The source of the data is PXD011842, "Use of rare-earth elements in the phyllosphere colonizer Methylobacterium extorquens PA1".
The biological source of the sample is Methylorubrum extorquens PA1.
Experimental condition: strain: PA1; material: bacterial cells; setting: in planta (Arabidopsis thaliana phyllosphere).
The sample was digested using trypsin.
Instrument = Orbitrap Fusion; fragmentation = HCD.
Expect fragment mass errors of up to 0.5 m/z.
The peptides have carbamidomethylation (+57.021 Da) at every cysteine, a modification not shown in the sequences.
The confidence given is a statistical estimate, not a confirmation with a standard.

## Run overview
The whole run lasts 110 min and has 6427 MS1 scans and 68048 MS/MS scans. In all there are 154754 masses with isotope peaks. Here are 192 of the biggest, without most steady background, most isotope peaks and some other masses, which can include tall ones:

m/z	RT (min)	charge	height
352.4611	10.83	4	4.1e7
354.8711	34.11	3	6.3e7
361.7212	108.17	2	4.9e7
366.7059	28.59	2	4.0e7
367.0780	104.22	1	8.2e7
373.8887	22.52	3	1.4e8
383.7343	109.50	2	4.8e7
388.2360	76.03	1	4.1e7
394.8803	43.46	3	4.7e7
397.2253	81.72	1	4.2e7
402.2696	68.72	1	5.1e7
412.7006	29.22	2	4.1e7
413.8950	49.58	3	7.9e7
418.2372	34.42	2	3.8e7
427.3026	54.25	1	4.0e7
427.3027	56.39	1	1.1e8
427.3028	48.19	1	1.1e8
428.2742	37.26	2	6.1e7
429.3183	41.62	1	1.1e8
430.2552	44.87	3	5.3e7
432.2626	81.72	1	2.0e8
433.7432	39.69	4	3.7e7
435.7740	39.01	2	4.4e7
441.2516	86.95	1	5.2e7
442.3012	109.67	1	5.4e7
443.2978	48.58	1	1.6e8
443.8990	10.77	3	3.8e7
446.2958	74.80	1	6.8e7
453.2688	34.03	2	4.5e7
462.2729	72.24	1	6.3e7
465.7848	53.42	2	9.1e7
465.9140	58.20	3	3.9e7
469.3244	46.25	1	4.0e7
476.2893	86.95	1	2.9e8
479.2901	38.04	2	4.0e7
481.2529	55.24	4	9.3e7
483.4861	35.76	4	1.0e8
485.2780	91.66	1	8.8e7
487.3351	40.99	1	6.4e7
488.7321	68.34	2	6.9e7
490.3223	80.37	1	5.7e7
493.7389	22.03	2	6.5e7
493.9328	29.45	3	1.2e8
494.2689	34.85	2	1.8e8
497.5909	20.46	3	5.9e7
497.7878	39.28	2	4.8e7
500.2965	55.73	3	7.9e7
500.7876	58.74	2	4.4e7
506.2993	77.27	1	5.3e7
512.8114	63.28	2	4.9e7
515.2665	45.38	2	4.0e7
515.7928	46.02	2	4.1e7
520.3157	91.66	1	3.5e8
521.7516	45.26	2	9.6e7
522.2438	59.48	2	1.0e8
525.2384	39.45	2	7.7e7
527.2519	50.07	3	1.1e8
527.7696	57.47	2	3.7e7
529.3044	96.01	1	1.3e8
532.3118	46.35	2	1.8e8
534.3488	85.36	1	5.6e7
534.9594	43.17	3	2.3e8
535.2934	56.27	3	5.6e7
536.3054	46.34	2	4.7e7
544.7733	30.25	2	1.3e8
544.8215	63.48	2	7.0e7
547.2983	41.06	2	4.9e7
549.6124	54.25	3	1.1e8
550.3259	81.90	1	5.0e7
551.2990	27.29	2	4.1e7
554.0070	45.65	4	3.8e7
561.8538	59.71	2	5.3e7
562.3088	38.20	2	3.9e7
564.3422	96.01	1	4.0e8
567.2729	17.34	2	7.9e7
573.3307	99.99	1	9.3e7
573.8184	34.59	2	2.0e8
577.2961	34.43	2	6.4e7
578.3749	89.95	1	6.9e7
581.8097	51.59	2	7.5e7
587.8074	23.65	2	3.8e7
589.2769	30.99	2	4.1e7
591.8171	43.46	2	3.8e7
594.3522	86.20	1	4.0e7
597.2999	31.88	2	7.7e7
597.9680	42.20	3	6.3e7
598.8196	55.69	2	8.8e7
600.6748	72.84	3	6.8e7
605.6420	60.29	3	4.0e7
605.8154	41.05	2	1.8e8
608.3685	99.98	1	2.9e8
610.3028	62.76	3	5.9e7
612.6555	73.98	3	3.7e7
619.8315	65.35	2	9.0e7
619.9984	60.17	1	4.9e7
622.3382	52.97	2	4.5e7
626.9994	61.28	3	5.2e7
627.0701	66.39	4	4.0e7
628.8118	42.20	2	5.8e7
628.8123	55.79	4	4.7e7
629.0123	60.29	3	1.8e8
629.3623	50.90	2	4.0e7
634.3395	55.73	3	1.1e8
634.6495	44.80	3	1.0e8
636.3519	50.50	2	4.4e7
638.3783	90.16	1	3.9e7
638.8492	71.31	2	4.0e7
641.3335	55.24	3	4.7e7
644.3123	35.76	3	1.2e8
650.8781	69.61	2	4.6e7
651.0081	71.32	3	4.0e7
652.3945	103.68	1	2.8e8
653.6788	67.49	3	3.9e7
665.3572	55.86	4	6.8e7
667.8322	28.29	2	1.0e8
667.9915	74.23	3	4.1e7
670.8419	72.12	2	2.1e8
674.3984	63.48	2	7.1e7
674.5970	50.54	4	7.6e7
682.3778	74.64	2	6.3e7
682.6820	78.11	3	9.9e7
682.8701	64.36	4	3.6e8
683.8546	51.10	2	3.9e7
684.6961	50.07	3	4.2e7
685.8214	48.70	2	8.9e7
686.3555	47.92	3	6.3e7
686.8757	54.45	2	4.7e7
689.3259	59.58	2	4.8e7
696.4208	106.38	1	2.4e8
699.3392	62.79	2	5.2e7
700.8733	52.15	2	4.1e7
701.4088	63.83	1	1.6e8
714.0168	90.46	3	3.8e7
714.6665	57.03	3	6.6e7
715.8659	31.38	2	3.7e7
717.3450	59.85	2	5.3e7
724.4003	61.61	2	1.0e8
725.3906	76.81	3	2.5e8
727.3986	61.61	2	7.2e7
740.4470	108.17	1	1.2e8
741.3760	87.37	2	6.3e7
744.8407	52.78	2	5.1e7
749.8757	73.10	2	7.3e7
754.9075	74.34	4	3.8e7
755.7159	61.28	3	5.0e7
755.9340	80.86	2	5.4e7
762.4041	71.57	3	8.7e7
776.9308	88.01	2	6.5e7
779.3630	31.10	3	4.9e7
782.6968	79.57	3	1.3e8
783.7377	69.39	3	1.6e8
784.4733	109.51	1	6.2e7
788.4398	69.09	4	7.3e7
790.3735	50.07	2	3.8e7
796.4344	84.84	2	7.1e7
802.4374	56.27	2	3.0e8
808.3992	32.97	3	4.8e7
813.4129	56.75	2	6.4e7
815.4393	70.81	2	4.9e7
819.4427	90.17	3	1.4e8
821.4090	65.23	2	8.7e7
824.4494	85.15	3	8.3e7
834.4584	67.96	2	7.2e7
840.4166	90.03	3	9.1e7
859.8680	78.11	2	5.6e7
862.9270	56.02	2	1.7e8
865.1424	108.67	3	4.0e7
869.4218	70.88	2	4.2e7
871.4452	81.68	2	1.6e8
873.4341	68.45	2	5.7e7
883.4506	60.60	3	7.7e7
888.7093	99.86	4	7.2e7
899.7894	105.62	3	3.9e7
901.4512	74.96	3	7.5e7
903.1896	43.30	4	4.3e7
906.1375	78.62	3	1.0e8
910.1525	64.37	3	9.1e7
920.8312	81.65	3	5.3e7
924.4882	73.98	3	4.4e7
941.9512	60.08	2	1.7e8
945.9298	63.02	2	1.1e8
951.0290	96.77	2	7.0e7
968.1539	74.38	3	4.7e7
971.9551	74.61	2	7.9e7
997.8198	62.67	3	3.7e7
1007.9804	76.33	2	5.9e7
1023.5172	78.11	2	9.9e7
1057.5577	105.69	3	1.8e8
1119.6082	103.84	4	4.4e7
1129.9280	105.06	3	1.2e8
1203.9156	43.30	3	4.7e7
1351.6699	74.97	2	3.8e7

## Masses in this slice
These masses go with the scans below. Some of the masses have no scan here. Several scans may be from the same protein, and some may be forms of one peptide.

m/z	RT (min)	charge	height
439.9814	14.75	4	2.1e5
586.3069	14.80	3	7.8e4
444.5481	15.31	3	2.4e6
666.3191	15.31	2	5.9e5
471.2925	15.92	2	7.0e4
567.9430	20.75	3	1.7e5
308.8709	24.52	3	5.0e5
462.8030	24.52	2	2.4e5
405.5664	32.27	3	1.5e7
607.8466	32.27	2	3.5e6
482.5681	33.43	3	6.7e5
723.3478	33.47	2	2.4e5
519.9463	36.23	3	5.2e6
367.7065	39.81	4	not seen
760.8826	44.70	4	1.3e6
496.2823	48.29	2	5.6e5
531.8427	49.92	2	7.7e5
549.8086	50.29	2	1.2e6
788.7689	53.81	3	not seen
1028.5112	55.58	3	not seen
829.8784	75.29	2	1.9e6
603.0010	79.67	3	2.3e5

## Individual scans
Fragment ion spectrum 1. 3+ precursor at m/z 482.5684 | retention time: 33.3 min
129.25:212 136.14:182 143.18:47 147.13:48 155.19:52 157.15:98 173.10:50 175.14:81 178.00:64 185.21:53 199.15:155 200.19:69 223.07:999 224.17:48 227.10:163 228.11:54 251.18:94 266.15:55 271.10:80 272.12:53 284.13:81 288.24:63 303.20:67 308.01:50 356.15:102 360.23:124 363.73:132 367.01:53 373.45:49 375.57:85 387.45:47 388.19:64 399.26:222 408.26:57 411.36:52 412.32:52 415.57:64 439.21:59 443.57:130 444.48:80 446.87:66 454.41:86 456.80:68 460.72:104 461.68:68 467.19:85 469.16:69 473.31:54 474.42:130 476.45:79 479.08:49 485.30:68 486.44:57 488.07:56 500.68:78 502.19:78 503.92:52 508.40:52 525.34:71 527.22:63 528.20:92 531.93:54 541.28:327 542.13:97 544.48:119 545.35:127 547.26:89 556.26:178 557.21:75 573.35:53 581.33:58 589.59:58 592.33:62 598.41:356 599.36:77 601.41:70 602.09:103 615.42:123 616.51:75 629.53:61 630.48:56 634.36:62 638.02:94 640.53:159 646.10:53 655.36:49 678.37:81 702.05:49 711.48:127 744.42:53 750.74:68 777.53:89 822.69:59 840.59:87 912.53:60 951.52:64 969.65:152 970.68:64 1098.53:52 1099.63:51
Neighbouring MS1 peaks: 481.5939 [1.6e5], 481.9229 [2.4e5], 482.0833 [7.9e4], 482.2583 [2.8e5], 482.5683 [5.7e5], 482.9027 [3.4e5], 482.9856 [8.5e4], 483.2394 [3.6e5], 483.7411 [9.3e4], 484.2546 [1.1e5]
Likeliest peptide: SYPEEEAVSGIHK
Certainty: very strong, 99%
Protein: Uncharacterized protein (Mchl_4870, B7KSG7, Methylorubrum extorquens)
Marked peaks:
| m/z | ion |
|---|---|
| 223.07 | a2 |
| 598.41 | y11(2+) |
| 541.28 | y5 |
| 129.25 | y1-18 |
| 136.14 | immonium Y |
| 640.53 | y6 |
| 199.15 | y3(2+) |
| 969.65 | y9 |
| 711.48 | y7 |
| 356.15 | y7(2+) |
| 542.13 | y5 iso1 |
| 251.18 | b2 |
| 840.59 | y8 |
| 454.41 | y4 |
| 284.13 | y2 |
| 485.30 | y9(2+) |
| 970.68 | y9 iso1 |
| 1098.53 | y10 |
| 147.13 | y1 |

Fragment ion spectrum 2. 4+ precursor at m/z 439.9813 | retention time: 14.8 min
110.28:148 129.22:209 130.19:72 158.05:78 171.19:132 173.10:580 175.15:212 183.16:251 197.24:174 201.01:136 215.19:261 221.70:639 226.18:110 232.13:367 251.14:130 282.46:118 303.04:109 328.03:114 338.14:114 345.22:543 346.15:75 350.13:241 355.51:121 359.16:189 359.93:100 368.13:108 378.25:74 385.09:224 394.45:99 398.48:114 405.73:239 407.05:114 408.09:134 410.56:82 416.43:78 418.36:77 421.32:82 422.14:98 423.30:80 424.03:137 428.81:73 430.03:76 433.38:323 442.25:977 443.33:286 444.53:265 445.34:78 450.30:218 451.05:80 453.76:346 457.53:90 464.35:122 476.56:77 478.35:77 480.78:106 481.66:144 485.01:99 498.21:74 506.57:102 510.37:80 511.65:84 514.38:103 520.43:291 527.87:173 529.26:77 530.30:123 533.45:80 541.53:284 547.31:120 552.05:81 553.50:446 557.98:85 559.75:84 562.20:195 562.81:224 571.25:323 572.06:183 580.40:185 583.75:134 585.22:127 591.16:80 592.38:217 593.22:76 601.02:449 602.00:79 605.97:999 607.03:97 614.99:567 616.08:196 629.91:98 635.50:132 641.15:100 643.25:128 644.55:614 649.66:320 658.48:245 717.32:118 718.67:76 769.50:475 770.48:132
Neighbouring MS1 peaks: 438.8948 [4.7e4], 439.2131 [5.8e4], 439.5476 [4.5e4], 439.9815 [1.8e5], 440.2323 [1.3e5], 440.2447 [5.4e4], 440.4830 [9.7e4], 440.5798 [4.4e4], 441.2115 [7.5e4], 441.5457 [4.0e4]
Likeliest peptide: VVARDDRNAGSSSPIGR
Certainty: very strong, 98%
Protein: TFIIS helical bundle-like domain containing protein (BK022_05250, A0A1S1P393, Methylorubrum extorquens)
Marked peaks:
| m/z | ion |
|---|---|
| 605.97 | b12-18(2+) |
| 442.25 | y4 |
| 221.70 | y4(2+) |
| 173.10 | y3(2+) |
| 614.99 | b12(2+) |
| 345.22 | y3 |
| 553.50 | y16(3+) |
| 232.13 | y2 |
| 571.25 | b11(2+) |
| 443.33 | y4 iso1 |
| 658.48 | b13(2+) |
| 175.15 | y1 |
| 527.87 | b10(2+) |
| 171.19 | a2 |
| 416.43 | y9(2+) |
| 158.05 | y1-17 |
| 529.26 | y5 |

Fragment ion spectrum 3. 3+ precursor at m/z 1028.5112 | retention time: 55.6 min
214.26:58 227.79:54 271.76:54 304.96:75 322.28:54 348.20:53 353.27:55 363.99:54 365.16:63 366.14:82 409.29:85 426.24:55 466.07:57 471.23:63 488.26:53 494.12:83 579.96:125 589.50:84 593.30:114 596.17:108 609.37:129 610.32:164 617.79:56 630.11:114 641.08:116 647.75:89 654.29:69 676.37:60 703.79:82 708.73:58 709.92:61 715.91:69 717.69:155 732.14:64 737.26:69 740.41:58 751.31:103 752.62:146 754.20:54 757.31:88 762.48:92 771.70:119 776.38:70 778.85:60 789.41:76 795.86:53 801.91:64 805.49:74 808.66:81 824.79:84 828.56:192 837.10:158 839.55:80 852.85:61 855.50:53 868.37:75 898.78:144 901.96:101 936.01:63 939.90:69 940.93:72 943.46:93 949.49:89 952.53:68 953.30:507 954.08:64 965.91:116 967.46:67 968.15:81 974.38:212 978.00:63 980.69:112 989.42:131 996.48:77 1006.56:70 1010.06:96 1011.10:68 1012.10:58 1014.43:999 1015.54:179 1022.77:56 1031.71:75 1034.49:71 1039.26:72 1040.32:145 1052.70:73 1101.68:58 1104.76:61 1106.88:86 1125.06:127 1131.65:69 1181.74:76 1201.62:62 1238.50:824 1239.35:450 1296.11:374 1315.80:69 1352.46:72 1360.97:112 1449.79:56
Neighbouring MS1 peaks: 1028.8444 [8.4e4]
Likeliest peptide: not identified

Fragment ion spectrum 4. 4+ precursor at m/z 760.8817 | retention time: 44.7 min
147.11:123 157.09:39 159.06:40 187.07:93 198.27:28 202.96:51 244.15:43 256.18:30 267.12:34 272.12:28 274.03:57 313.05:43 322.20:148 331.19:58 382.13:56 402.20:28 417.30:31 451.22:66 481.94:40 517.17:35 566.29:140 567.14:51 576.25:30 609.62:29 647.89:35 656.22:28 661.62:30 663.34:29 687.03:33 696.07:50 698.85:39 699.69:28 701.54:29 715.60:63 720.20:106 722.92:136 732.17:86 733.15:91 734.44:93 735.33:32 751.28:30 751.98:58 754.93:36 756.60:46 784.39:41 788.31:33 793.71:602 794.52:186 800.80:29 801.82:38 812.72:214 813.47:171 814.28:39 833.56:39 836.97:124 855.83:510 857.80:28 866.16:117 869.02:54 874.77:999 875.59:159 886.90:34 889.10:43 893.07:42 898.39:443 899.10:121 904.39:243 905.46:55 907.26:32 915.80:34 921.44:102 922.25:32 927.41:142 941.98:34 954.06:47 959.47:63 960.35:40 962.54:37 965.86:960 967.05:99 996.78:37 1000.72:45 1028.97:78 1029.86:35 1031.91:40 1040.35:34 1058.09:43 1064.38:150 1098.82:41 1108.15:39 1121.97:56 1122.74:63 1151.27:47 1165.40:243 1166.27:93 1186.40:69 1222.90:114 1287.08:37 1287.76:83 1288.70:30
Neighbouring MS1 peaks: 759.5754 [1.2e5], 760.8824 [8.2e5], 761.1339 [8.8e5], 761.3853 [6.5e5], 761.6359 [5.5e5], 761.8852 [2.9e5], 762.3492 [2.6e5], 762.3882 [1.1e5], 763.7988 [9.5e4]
Likeliest peptide: ALHEDPAVESPVRPATRNPQLVGEGASDAG
Certainty: very strong, 99%
Protein: Uncharacterized protein (Mchl_4870, B7KSG7, Methylorubrum extorquens)
Marked peaks:
| m/z | ion |
|---|---|
| 874.77 | b25(3+) |
| 965.86 | b28(3+) |
| 793.71 | y24(3+) or b22(3+) |
| 855.83 | b24(3+) |
| 898.39 | y18(2+) or b26(3+) |
| 812.72 | b23(3+) |
| 322.20 | b3 |
| 927.41 | b27(3+) |
| 566.29 | b5 |
| 722.92 | b20(3+) |
| 147.11 | y2 |
| 734.44 | b7 |
| 451.22 | b4 |
| 331.19 | y4-18 |
| 567.14 | b5 iso1 |
| 244.15 | y3-18 |
| 833.56 | b8 |
| 996.78 | y20(2+) |
| 962.54 | b9 |
| 735.33 | b7 iso1 |
| 402.20 | y5-18 |

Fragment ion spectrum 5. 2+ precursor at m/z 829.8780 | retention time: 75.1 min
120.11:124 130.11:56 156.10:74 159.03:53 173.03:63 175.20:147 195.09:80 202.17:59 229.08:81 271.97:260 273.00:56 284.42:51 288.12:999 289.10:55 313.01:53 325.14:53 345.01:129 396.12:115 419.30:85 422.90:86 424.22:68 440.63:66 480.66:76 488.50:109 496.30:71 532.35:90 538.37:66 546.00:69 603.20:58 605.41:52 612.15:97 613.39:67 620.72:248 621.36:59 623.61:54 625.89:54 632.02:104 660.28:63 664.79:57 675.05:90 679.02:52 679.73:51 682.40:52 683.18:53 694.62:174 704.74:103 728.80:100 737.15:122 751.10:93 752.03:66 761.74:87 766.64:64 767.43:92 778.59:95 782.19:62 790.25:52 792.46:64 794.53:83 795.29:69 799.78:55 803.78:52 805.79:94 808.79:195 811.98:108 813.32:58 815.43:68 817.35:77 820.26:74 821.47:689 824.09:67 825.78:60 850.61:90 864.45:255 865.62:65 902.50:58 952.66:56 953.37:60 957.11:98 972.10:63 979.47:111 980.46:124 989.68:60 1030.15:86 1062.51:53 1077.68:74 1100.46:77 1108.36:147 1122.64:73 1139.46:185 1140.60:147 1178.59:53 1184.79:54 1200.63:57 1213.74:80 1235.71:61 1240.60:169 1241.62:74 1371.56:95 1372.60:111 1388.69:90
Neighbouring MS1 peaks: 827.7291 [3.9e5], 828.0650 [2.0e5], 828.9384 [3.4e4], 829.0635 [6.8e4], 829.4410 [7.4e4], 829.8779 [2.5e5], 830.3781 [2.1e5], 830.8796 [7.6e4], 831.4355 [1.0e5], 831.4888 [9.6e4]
Likeliest peptide: no confident match

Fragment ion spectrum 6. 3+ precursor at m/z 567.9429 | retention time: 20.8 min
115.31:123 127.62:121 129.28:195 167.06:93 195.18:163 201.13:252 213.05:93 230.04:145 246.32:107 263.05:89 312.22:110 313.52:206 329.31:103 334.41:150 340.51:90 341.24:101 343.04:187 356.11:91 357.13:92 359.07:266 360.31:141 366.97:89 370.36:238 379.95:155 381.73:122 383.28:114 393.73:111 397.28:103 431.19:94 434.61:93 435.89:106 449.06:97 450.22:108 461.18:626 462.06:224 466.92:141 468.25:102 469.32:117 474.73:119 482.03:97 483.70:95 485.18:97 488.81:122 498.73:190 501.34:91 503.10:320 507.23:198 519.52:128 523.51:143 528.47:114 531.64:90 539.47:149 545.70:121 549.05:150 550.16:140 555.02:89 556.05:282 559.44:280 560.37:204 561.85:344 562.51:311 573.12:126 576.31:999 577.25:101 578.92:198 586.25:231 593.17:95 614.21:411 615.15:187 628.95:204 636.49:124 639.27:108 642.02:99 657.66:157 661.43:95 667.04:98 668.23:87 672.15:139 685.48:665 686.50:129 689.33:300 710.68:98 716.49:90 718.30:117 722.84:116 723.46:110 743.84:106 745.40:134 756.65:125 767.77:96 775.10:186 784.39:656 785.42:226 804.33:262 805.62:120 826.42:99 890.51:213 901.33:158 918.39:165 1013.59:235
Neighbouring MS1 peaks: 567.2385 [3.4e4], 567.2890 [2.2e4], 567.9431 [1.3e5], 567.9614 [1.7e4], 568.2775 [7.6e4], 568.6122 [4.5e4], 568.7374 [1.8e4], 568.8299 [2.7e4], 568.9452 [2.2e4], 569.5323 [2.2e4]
Likeliest peptide: AEREQAVNDIDGTQR
Certainty: very strong, 99%
Protein: Mechanosensitive ion channel family protein (KEC54_27525, A0AAX3WES0, Methylorubrum extorquens)
Marked peaks:
| m/z | ion |
|---|---|
| 576.31 | y5 |
| 685.48 | b6 |
| 784.39 | b7 |
| 461.18 | y4 |
| 614.21 | b5 |
| 561.85 | precursor-18(3+) |
| 689.33 | y6 |
| 804.33 | y7 |
| 201.13 | b2 |
| 785.42 | b7 iso1 |
| 462.06 | y4 iso1 |
| 507.23 | b9(2+) |
| 615.15 | b5 iso1 |
| 918.39 | y8 |
| 686.50 | b6 iso1 |
| 468.25 | b4-18 |
| 577.25 | y5 iso1 |
| 357.13 | b3 |

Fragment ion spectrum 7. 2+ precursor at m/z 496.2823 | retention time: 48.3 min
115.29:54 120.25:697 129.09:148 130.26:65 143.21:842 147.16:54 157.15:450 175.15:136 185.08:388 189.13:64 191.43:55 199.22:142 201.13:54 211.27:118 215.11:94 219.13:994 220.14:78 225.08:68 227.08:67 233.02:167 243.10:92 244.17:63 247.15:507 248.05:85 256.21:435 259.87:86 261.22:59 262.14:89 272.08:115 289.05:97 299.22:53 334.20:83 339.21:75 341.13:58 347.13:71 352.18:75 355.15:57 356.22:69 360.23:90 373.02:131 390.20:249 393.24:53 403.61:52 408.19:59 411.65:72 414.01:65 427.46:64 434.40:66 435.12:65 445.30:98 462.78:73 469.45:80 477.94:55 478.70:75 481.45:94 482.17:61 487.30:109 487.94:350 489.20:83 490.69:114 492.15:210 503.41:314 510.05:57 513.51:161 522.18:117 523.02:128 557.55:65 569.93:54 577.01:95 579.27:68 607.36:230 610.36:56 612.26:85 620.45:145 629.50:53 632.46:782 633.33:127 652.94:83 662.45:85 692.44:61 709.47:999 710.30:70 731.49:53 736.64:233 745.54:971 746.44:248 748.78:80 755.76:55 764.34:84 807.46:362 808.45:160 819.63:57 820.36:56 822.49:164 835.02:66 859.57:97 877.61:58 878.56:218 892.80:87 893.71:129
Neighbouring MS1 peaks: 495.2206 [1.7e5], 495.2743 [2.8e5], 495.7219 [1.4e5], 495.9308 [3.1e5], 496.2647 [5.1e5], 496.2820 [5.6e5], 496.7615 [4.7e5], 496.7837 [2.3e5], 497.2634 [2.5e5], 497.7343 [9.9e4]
Likeliest peptide: VFIEIQSR
Certainty: very strong, 99%
Protein: Putative cation transport protein (TK0001_1113, A0A2N9AK41, Methylorubrum extorquens)
Marked peaks:
| m/z | ion |
|---|---|
| 219.13 | a2 |
| 745.54 | y6 |
| 632.46 | y5 |
| 120.25 | immonium F |
| 247.15 | b2 |
| 157.15 | y1-18 |
| 503.41 | y4 |
| 390.20 | y3 |
| 746.44 | y6 iso1 |
| 175.15 | y1 |
| 633.33 | y5 iso1 |
| 487.30 | precursor-18(2+) |
| 360.23 | b3 |
| 262.14 | y2 |

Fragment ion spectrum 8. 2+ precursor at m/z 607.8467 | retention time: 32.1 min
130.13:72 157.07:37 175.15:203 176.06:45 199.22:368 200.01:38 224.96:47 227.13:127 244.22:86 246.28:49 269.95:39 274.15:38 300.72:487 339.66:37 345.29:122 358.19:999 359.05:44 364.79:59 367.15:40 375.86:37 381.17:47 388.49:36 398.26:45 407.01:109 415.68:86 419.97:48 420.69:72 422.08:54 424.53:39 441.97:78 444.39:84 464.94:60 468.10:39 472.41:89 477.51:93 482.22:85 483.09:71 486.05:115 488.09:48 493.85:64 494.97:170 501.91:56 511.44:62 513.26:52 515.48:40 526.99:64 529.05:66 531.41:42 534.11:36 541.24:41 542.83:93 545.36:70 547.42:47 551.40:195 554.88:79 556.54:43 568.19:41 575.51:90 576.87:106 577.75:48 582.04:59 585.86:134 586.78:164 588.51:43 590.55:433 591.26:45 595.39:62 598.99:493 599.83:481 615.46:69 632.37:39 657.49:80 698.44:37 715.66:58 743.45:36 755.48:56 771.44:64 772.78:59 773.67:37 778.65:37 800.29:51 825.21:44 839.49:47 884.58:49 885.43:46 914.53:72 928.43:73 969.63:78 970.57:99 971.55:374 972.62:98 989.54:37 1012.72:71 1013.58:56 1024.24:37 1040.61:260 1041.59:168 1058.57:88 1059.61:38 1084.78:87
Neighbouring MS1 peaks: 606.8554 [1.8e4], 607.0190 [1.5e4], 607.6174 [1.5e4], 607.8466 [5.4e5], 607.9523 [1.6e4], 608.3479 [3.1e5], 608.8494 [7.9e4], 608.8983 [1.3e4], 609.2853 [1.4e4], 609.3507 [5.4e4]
Likeliest peptide: LLGTDDRVVAR
Certainty: very strong, 99%
Protein: TFIIS helical bundle-like domain containing protein (BK022_05250, A0A1S1P393, Methylorubrum extorquens)
Marked peaks:
| m/z | ion |
|---|---|
| 358.19 | y6(2+) |
| 598.99 | precursor-18(2+) |
| 300.72 | y5(2+) |
| 971.55 | y9-17 |
| 199.22 | a2 |
| 1040.61 | b10 |
| 175.15 | y1 |
| 551.40 | y10(2+) |
| 494.97 | y9(2+) |
| 1041.59 | b10 iso1 |
| 227.13 | b2 |
| 345.29 | y3 |
| 970.57 | y9-18 |
| 972.62 | y9-17 iso1 |
| 415.68 | y7(2+) |
| 482.22 | b5-18 |
| 444.39 | y4 |
| 969.63 | b9 |
| 914.53 | y8-17 |
| 615.46 | b6 |
| 771.44 | b7 |
| 246.28 | y2 |
| 698.44 | y6-17 |

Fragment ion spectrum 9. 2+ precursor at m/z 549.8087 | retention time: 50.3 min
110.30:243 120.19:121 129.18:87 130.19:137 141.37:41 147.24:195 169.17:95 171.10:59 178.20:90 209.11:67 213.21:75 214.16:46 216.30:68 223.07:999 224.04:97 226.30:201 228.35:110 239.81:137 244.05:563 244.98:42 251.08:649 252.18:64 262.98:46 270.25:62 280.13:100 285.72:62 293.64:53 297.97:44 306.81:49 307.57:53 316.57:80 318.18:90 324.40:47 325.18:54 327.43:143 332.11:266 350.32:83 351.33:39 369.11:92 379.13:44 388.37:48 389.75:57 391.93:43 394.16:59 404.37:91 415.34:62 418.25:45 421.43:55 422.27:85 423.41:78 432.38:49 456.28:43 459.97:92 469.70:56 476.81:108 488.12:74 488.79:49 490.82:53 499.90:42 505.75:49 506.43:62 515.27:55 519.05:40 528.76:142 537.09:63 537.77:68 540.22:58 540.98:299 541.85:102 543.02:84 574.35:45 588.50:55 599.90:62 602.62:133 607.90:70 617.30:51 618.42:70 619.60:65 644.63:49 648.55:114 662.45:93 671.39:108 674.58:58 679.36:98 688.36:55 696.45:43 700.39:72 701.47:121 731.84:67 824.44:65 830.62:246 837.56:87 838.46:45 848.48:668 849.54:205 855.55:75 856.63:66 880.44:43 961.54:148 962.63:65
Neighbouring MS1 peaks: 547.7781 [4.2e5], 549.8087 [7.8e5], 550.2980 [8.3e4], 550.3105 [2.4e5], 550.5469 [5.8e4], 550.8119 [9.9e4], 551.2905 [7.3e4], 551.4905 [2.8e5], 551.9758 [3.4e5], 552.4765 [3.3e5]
Likeliest peptide: HIVAFWTPK
Certainty: very strong, 99%
Protein: Uncharacterized protein (Mchl_4870, B7KSG7, Methylorubrum extorquens)
Marked peaks:
| m/z | ion |
|---|---|
| 223.07 | a2 |
| 848.48 | y7 |
| 251.08 | b2 |
| 244.05 | y2 |
| 540.98 | precursor-18(2+) |
| 332.11 | b3-18 |
| 849.54 | y7 iso1 |
| 147.24 | y1 |
| 961.54 | y8 |
| 120.19 | immonium F |
| 837.56 | b7-18 |
| 129.18 | y1-18 |
| 350.32 | b3 |
| 855.55 | b7 |
| 962.63 | y8 iso1 |
| 838.46 | b7-18 iso1 |

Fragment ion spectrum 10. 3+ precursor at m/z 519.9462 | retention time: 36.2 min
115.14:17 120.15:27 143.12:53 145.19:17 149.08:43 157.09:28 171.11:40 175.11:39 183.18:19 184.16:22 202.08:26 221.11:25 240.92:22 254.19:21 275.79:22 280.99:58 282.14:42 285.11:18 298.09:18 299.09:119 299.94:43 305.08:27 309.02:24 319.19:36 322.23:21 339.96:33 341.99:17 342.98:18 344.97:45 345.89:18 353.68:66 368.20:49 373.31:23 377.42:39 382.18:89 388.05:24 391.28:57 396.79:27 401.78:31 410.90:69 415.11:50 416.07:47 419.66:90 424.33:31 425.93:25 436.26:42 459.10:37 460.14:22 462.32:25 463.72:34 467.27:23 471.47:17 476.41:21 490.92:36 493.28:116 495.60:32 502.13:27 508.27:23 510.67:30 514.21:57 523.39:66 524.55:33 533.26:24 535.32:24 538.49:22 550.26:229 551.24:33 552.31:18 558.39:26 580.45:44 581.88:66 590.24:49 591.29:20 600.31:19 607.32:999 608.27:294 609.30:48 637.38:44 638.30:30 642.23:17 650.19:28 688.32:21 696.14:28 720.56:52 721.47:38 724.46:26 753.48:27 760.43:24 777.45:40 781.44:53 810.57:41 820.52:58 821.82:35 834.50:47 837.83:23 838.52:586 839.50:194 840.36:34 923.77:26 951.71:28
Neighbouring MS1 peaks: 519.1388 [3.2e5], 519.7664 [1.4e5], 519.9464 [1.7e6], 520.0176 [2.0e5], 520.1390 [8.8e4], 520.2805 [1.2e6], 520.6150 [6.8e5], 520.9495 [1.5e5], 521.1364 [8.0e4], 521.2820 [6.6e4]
Likeliest peptide: unassigned

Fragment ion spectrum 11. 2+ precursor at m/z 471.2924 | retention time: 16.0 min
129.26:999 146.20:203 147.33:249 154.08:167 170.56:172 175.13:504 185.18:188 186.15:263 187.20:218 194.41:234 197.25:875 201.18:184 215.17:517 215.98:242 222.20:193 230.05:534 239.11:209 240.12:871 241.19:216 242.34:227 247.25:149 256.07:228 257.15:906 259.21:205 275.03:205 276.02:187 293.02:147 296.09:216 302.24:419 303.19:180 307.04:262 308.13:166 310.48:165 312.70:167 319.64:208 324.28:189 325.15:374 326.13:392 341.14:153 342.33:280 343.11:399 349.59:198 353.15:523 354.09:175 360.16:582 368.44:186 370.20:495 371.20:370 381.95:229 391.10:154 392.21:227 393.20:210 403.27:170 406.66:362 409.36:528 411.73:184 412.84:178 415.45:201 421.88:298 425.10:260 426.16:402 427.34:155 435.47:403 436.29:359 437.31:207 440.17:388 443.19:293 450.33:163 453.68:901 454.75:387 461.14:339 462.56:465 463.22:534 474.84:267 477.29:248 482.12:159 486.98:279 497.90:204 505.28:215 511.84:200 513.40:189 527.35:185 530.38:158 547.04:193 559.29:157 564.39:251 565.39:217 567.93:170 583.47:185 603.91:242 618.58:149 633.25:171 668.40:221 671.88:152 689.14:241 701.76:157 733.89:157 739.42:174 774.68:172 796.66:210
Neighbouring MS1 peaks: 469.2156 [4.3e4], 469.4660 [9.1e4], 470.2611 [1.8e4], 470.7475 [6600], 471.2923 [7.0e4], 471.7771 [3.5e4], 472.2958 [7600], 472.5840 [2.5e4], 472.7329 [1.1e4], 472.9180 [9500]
Likeliest peptide: unidentified

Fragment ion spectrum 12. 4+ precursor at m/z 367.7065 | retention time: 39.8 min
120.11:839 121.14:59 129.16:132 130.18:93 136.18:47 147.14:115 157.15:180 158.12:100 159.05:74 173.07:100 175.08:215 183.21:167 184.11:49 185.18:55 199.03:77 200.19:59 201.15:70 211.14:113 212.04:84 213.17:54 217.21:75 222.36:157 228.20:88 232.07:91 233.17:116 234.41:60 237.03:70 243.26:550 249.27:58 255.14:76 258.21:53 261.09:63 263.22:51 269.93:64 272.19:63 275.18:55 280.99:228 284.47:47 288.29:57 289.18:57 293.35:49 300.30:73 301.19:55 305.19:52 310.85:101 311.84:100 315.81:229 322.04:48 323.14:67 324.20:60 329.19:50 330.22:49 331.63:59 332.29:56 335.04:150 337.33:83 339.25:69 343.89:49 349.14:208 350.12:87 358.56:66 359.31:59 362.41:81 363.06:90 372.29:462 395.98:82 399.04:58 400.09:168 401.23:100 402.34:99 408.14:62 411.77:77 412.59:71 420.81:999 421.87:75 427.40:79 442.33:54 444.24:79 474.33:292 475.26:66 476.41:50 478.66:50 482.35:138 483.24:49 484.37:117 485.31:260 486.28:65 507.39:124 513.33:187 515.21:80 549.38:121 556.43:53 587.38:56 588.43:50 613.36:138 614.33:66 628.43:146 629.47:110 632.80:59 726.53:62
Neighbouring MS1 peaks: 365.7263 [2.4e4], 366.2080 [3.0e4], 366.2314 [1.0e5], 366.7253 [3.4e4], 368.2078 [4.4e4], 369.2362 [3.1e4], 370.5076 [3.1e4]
Likeliest peptide: ARDGLDPLADRLR
Certainty: very strong, 99%
Protein: Mechanosensitive ion channel family protein (KEC54_27525, A0AAX3WES0, Methylorubrum extorquens)
Marked peaks:
| m/z | ion |
|---|---|
| 420.81 | y7(2+) |
| 372.29 | y6(2+) |
| 315.81 | y5(2+) |
| 175.08 | y1 |
| 513.33 | b5 |
| 157.15 | y1-18 |
| 400.09 | b4 |
| 628.43 | b6 |
| 613.36 | y5-17 |
| 211.14 | b2-17 |
| 228.20 | b2 |
| 444.24 | y3 |
| 614.33 | y5-17 iso1 |
| 288.29 | y2 |

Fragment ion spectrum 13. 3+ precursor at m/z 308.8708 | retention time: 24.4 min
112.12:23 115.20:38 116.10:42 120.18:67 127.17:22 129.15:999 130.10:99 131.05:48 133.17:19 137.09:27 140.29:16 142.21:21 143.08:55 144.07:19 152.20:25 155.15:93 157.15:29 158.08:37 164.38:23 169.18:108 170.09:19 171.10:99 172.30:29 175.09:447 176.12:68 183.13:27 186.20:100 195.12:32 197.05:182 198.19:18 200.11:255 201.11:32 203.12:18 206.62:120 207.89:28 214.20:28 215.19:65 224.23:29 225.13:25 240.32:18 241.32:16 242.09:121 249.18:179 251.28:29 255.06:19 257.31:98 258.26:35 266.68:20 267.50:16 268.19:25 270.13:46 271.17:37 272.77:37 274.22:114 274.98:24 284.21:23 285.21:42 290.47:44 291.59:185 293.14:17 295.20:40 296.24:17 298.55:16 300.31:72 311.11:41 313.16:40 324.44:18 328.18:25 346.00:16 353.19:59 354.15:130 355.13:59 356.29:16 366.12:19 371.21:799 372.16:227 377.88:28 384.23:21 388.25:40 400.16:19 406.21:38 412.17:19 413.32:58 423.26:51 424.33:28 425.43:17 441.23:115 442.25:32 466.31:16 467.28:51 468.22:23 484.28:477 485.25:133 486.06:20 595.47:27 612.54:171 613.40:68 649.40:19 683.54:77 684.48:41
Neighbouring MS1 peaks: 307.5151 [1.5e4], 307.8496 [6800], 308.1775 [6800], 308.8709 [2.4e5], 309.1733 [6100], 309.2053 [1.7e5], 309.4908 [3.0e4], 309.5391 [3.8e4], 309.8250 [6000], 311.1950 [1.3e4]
Likeliest peptide: LGAAKLPVR
Certainty: very strong, 99%
Protein: Large ribosomal subunit protein uL16 (rplP, A9W4Q8, Methylorubrum extorquens)
Marked peaks:
| m/z | ion |
|---|---|
| 371.21 | y3 |
| 484.28 | y4 |
| 175.09 | y1 |
| 372.16 | y3 iso1 |
| 485.25 | y4 iso1 |
| 354.15 | y3-17 |
| 242.09 | b3 |
| 441.23 | b5 |
| 274.22 | y2 |
| 186.20 | y3(2+) |
| 171.10 | b2 |
| 143.08 | a2 |
| 313.16 | b4 |
| 442.25 | b5 iso1 |

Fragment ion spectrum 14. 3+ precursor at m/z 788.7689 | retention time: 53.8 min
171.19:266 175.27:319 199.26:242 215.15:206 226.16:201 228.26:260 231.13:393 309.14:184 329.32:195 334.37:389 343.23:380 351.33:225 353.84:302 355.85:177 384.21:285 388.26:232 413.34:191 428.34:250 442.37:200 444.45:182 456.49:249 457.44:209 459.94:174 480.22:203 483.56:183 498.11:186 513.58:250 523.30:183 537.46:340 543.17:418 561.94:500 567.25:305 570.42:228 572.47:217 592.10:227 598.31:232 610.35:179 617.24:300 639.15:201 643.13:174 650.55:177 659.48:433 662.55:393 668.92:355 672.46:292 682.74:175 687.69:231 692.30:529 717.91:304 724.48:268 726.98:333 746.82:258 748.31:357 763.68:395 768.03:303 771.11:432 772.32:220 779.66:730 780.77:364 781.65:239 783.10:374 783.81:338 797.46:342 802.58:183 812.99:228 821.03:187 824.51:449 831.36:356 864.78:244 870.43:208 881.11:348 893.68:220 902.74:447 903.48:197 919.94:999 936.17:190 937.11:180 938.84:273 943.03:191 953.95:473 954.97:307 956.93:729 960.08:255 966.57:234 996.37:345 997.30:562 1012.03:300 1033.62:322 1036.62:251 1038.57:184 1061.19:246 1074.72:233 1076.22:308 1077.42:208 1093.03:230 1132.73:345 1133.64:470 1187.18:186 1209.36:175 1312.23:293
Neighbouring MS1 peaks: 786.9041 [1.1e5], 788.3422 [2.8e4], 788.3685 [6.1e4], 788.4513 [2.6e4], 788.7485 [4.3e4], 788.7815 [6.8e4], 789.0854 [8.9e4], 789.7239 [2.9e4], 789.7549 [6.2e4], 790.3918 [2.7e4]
Likeliest peptide: no confident match

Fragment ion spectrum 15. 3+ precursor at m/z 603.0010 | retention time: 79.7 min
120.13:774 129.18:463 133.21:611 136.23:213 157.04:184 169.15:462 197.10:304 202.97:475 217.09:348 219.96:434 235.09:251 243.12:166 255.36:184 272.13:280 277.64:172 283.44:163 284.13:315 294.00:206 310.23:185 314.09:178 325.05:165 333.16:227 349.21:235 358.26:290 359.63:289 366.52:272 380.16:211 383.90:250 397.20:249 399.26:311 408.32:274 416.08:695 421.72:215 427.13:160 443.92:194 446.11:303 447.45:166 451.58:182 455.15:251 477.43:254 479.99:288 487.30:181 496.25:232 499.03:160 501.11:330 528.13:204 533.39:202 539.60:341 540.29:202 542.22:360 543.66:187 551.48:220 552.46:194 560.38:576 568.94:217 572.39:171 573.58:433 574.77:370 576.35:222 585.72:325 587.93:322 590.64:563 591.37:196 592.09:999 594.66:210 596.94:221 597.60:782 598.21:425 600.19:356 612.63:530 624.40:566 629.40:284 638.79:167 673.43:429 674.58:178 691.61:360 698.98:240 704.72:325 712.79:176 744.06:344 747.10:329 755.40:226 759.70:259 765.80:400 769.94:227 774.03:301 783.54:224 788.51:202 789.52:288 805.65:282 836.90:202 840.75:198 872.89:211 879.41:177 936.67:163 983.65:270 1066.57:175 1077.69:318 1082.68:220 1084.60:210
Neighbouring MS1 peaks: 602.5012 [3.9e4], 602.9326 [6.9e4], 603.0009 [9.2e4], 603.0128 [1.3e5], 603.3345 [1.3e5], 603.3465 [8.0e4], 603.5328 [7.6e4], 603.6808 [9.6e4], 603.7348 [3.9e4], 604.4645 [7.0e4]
Likeliest peptide: KALGQNFLFDLNLTGR
Certainty: very strong, 99%
Protein: Ribosomal RNA small subunit methyltransferase A (rsmA, A0AAX3WBP4, Methylorubrum extorquens)
Marked peaks:
| m/z | ion |
|---|---|
| 120.13 | immonium F |
| 560.38 | y5 |
| 624.40 | b11(2+) |
| 673.43 | y6 |
| 598.21 | y10(2+) |
| 446.11 | y4 |
| 333.16 | y3 |
| 788.51 | y7 |
| 674.58 | y6 iso1 |

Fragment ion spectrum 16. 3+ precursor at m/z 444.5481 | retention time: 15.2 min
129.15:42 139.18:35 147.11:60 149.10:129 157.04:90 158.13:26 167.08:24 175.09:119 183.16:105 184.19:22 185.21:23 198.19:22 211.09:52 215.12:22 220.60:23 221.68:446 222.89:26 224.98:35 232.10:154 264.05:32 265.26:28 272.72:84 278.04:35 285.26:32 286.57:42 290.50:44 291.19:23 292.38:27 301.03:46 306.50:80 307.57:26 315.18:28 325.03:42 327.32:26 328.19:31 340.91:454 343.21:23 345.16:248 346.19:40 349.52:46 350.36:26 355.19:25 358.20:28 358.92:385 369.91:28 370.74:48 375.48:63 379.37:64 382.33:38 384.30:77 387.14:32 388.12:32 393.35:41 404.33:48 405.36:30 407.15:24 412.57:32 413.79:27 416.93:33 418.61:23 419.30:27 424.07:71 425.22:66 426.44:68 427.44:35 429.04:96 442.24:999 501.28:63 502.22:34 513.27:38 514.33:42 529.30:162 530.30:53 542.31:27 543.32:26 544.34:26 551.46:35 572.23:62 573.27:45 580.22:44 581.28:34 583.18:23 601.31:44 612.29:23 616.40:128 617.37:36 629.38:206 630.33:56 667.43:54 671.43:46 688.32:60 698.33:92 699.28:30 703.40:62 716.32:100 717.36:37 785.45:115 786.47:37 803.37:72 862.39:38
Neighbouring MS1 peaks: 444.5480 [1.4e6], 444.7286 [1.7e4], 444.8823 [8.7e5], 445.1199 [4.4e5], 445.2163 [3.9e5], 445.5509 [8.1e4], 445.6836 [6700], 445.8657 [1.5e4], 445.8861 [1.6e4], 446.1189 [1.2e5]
Compared with scan 2, the neutral mass is about 425.27 Da lighter. Shared peaks include that scan's y1, y2, y3, y4, y4(2+) and y5. Moved by the same mass, divided by the ion's charge: that scan's b11(2+) to 358.92 (b7(2+) here).
Likeliest peptide: DDRNAGSSSPIGR
Certainty: very strong, 99%
Protein: TFIIS helical bundle-like domain containing protein (BK022_05250, A0A1S1P393, Methylorubrum extorquens)
Marked peaks:
| m/z | ion |
|---|---|
| 442.24 | y4 |
| 221.68 | y4(2+) |
| 358.92 | b7(2+) |
| 345.16 | y3 |
| 629.38 | b6 |
| 529.30 | y5 |
| 232.10 | y2 |
| 616.40 | y6 |
| 175.09 | y1 |
| 716.32 | b7 |
| 698.33 | b7-18 |
| 157.04 | y1-18 |
| 803.37 | b8 |
| 501.28 | b4 |
| 703.40 | y7 |
| 572.23 | b5 |
| 630.33 | b6 iso1 |
| 530.30 | y5 iso1 |
| 717.36 | b7 iso1 |
| 617.37 | y6 iso1 |
| 387.14 | b3 |

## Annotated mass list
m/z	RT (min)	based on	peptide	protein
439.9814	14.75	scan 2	VVARDDRNAGSSSPIGR	TFIIS helical bundle-like domain containing protein (A0A1S1P393)
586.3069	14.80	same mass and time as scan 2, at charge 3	VVARDDRNAGSSSPIGR	TFIIS helical bundle-like domain containing protein (A0A1S1P393)
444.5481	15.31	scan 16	DDRNAGSSSPIGR	TFIIS helical bundle-like domain containing protein (A0A1S1P393)
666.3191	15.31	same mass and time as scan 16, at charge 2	DDRNAGSSSPIGR	TFIIS helical bundle-like domain containing protein (A0A1S1P393)
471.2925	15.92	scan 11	unassigned	-
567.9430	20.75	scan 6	AEREQAVNDIDGTQR	Mechanosensitive ion channel family protein (A0AAX3WES0)
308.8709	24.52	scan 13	LGAAKLPVR	rplP
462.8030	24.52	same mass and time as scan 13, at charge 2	LGAAKLPVR	rplP
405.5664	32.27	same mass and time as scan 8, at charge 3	LLGTDDRVVAR	TFIIS helical bundle-like domain containing protein (A0A1S1P393)
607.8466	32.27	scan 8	LLGTDDRVVAR	TFIIS helical bundle-like domain containing protein (A0A1S1P393)
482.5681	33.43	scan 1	SYPEEEAVSGIHK	Uncharacterized protein (B7KSG7)
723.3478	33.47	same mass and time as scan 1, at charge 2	SYPEEEAVSGIHK	Uncharacterized protein (B7KSG7)
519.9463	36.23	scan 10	unassigned	-
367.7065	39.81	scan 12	ARDGLDPLADRLR	Mechanosensitive ion channel family protein (A0AAX3WES0)
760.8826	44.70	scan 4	ALHEDPAVESPVRPATRNPQLVGEGASDAG	Uncharacterized protein (B7KSG7)
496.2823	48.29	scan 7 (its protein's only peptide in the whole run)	VFIEIQSR	Putative cation transport protein (A0A2N9AK41) (rests on one peptide)
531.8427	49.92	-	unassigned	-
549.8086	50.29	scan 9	HIVAFWTPK	Uncharacterized protein (B7KSG7)
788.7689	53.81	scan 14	unassigned	-
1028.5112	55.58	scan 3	unassigned	-
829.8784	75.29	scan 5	unassigned	-
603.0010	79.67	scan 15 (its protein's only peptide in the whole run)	KALGQNFLFDLNLTGR	rsmA (rests on one peptide)

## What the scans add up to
- Scans 1, 4 and 9: 3 peptides of Uncharacterized protein (Mchl_4870, B7KSG7, Methylorubrum extorquens). These scans cover residues 23-44 and 67-96 of its 96 residues.
- Scans 2, 8 and 16: 3 peptides of TFIIS helical bundle-like domain containing protein (BK022_05250, A0A1S1P393, Methylorubrum extorquens). These scans cover residues 11-34 of its 42 residues.
- Scans 6 and 12: 2 peptides of Mechanosensitive ion channel family protein (KEC54_27525, A0AAX3WES0, Methylorubrum extorquens). These scans cover residues 124-136 and 174-188 of its 909 residues.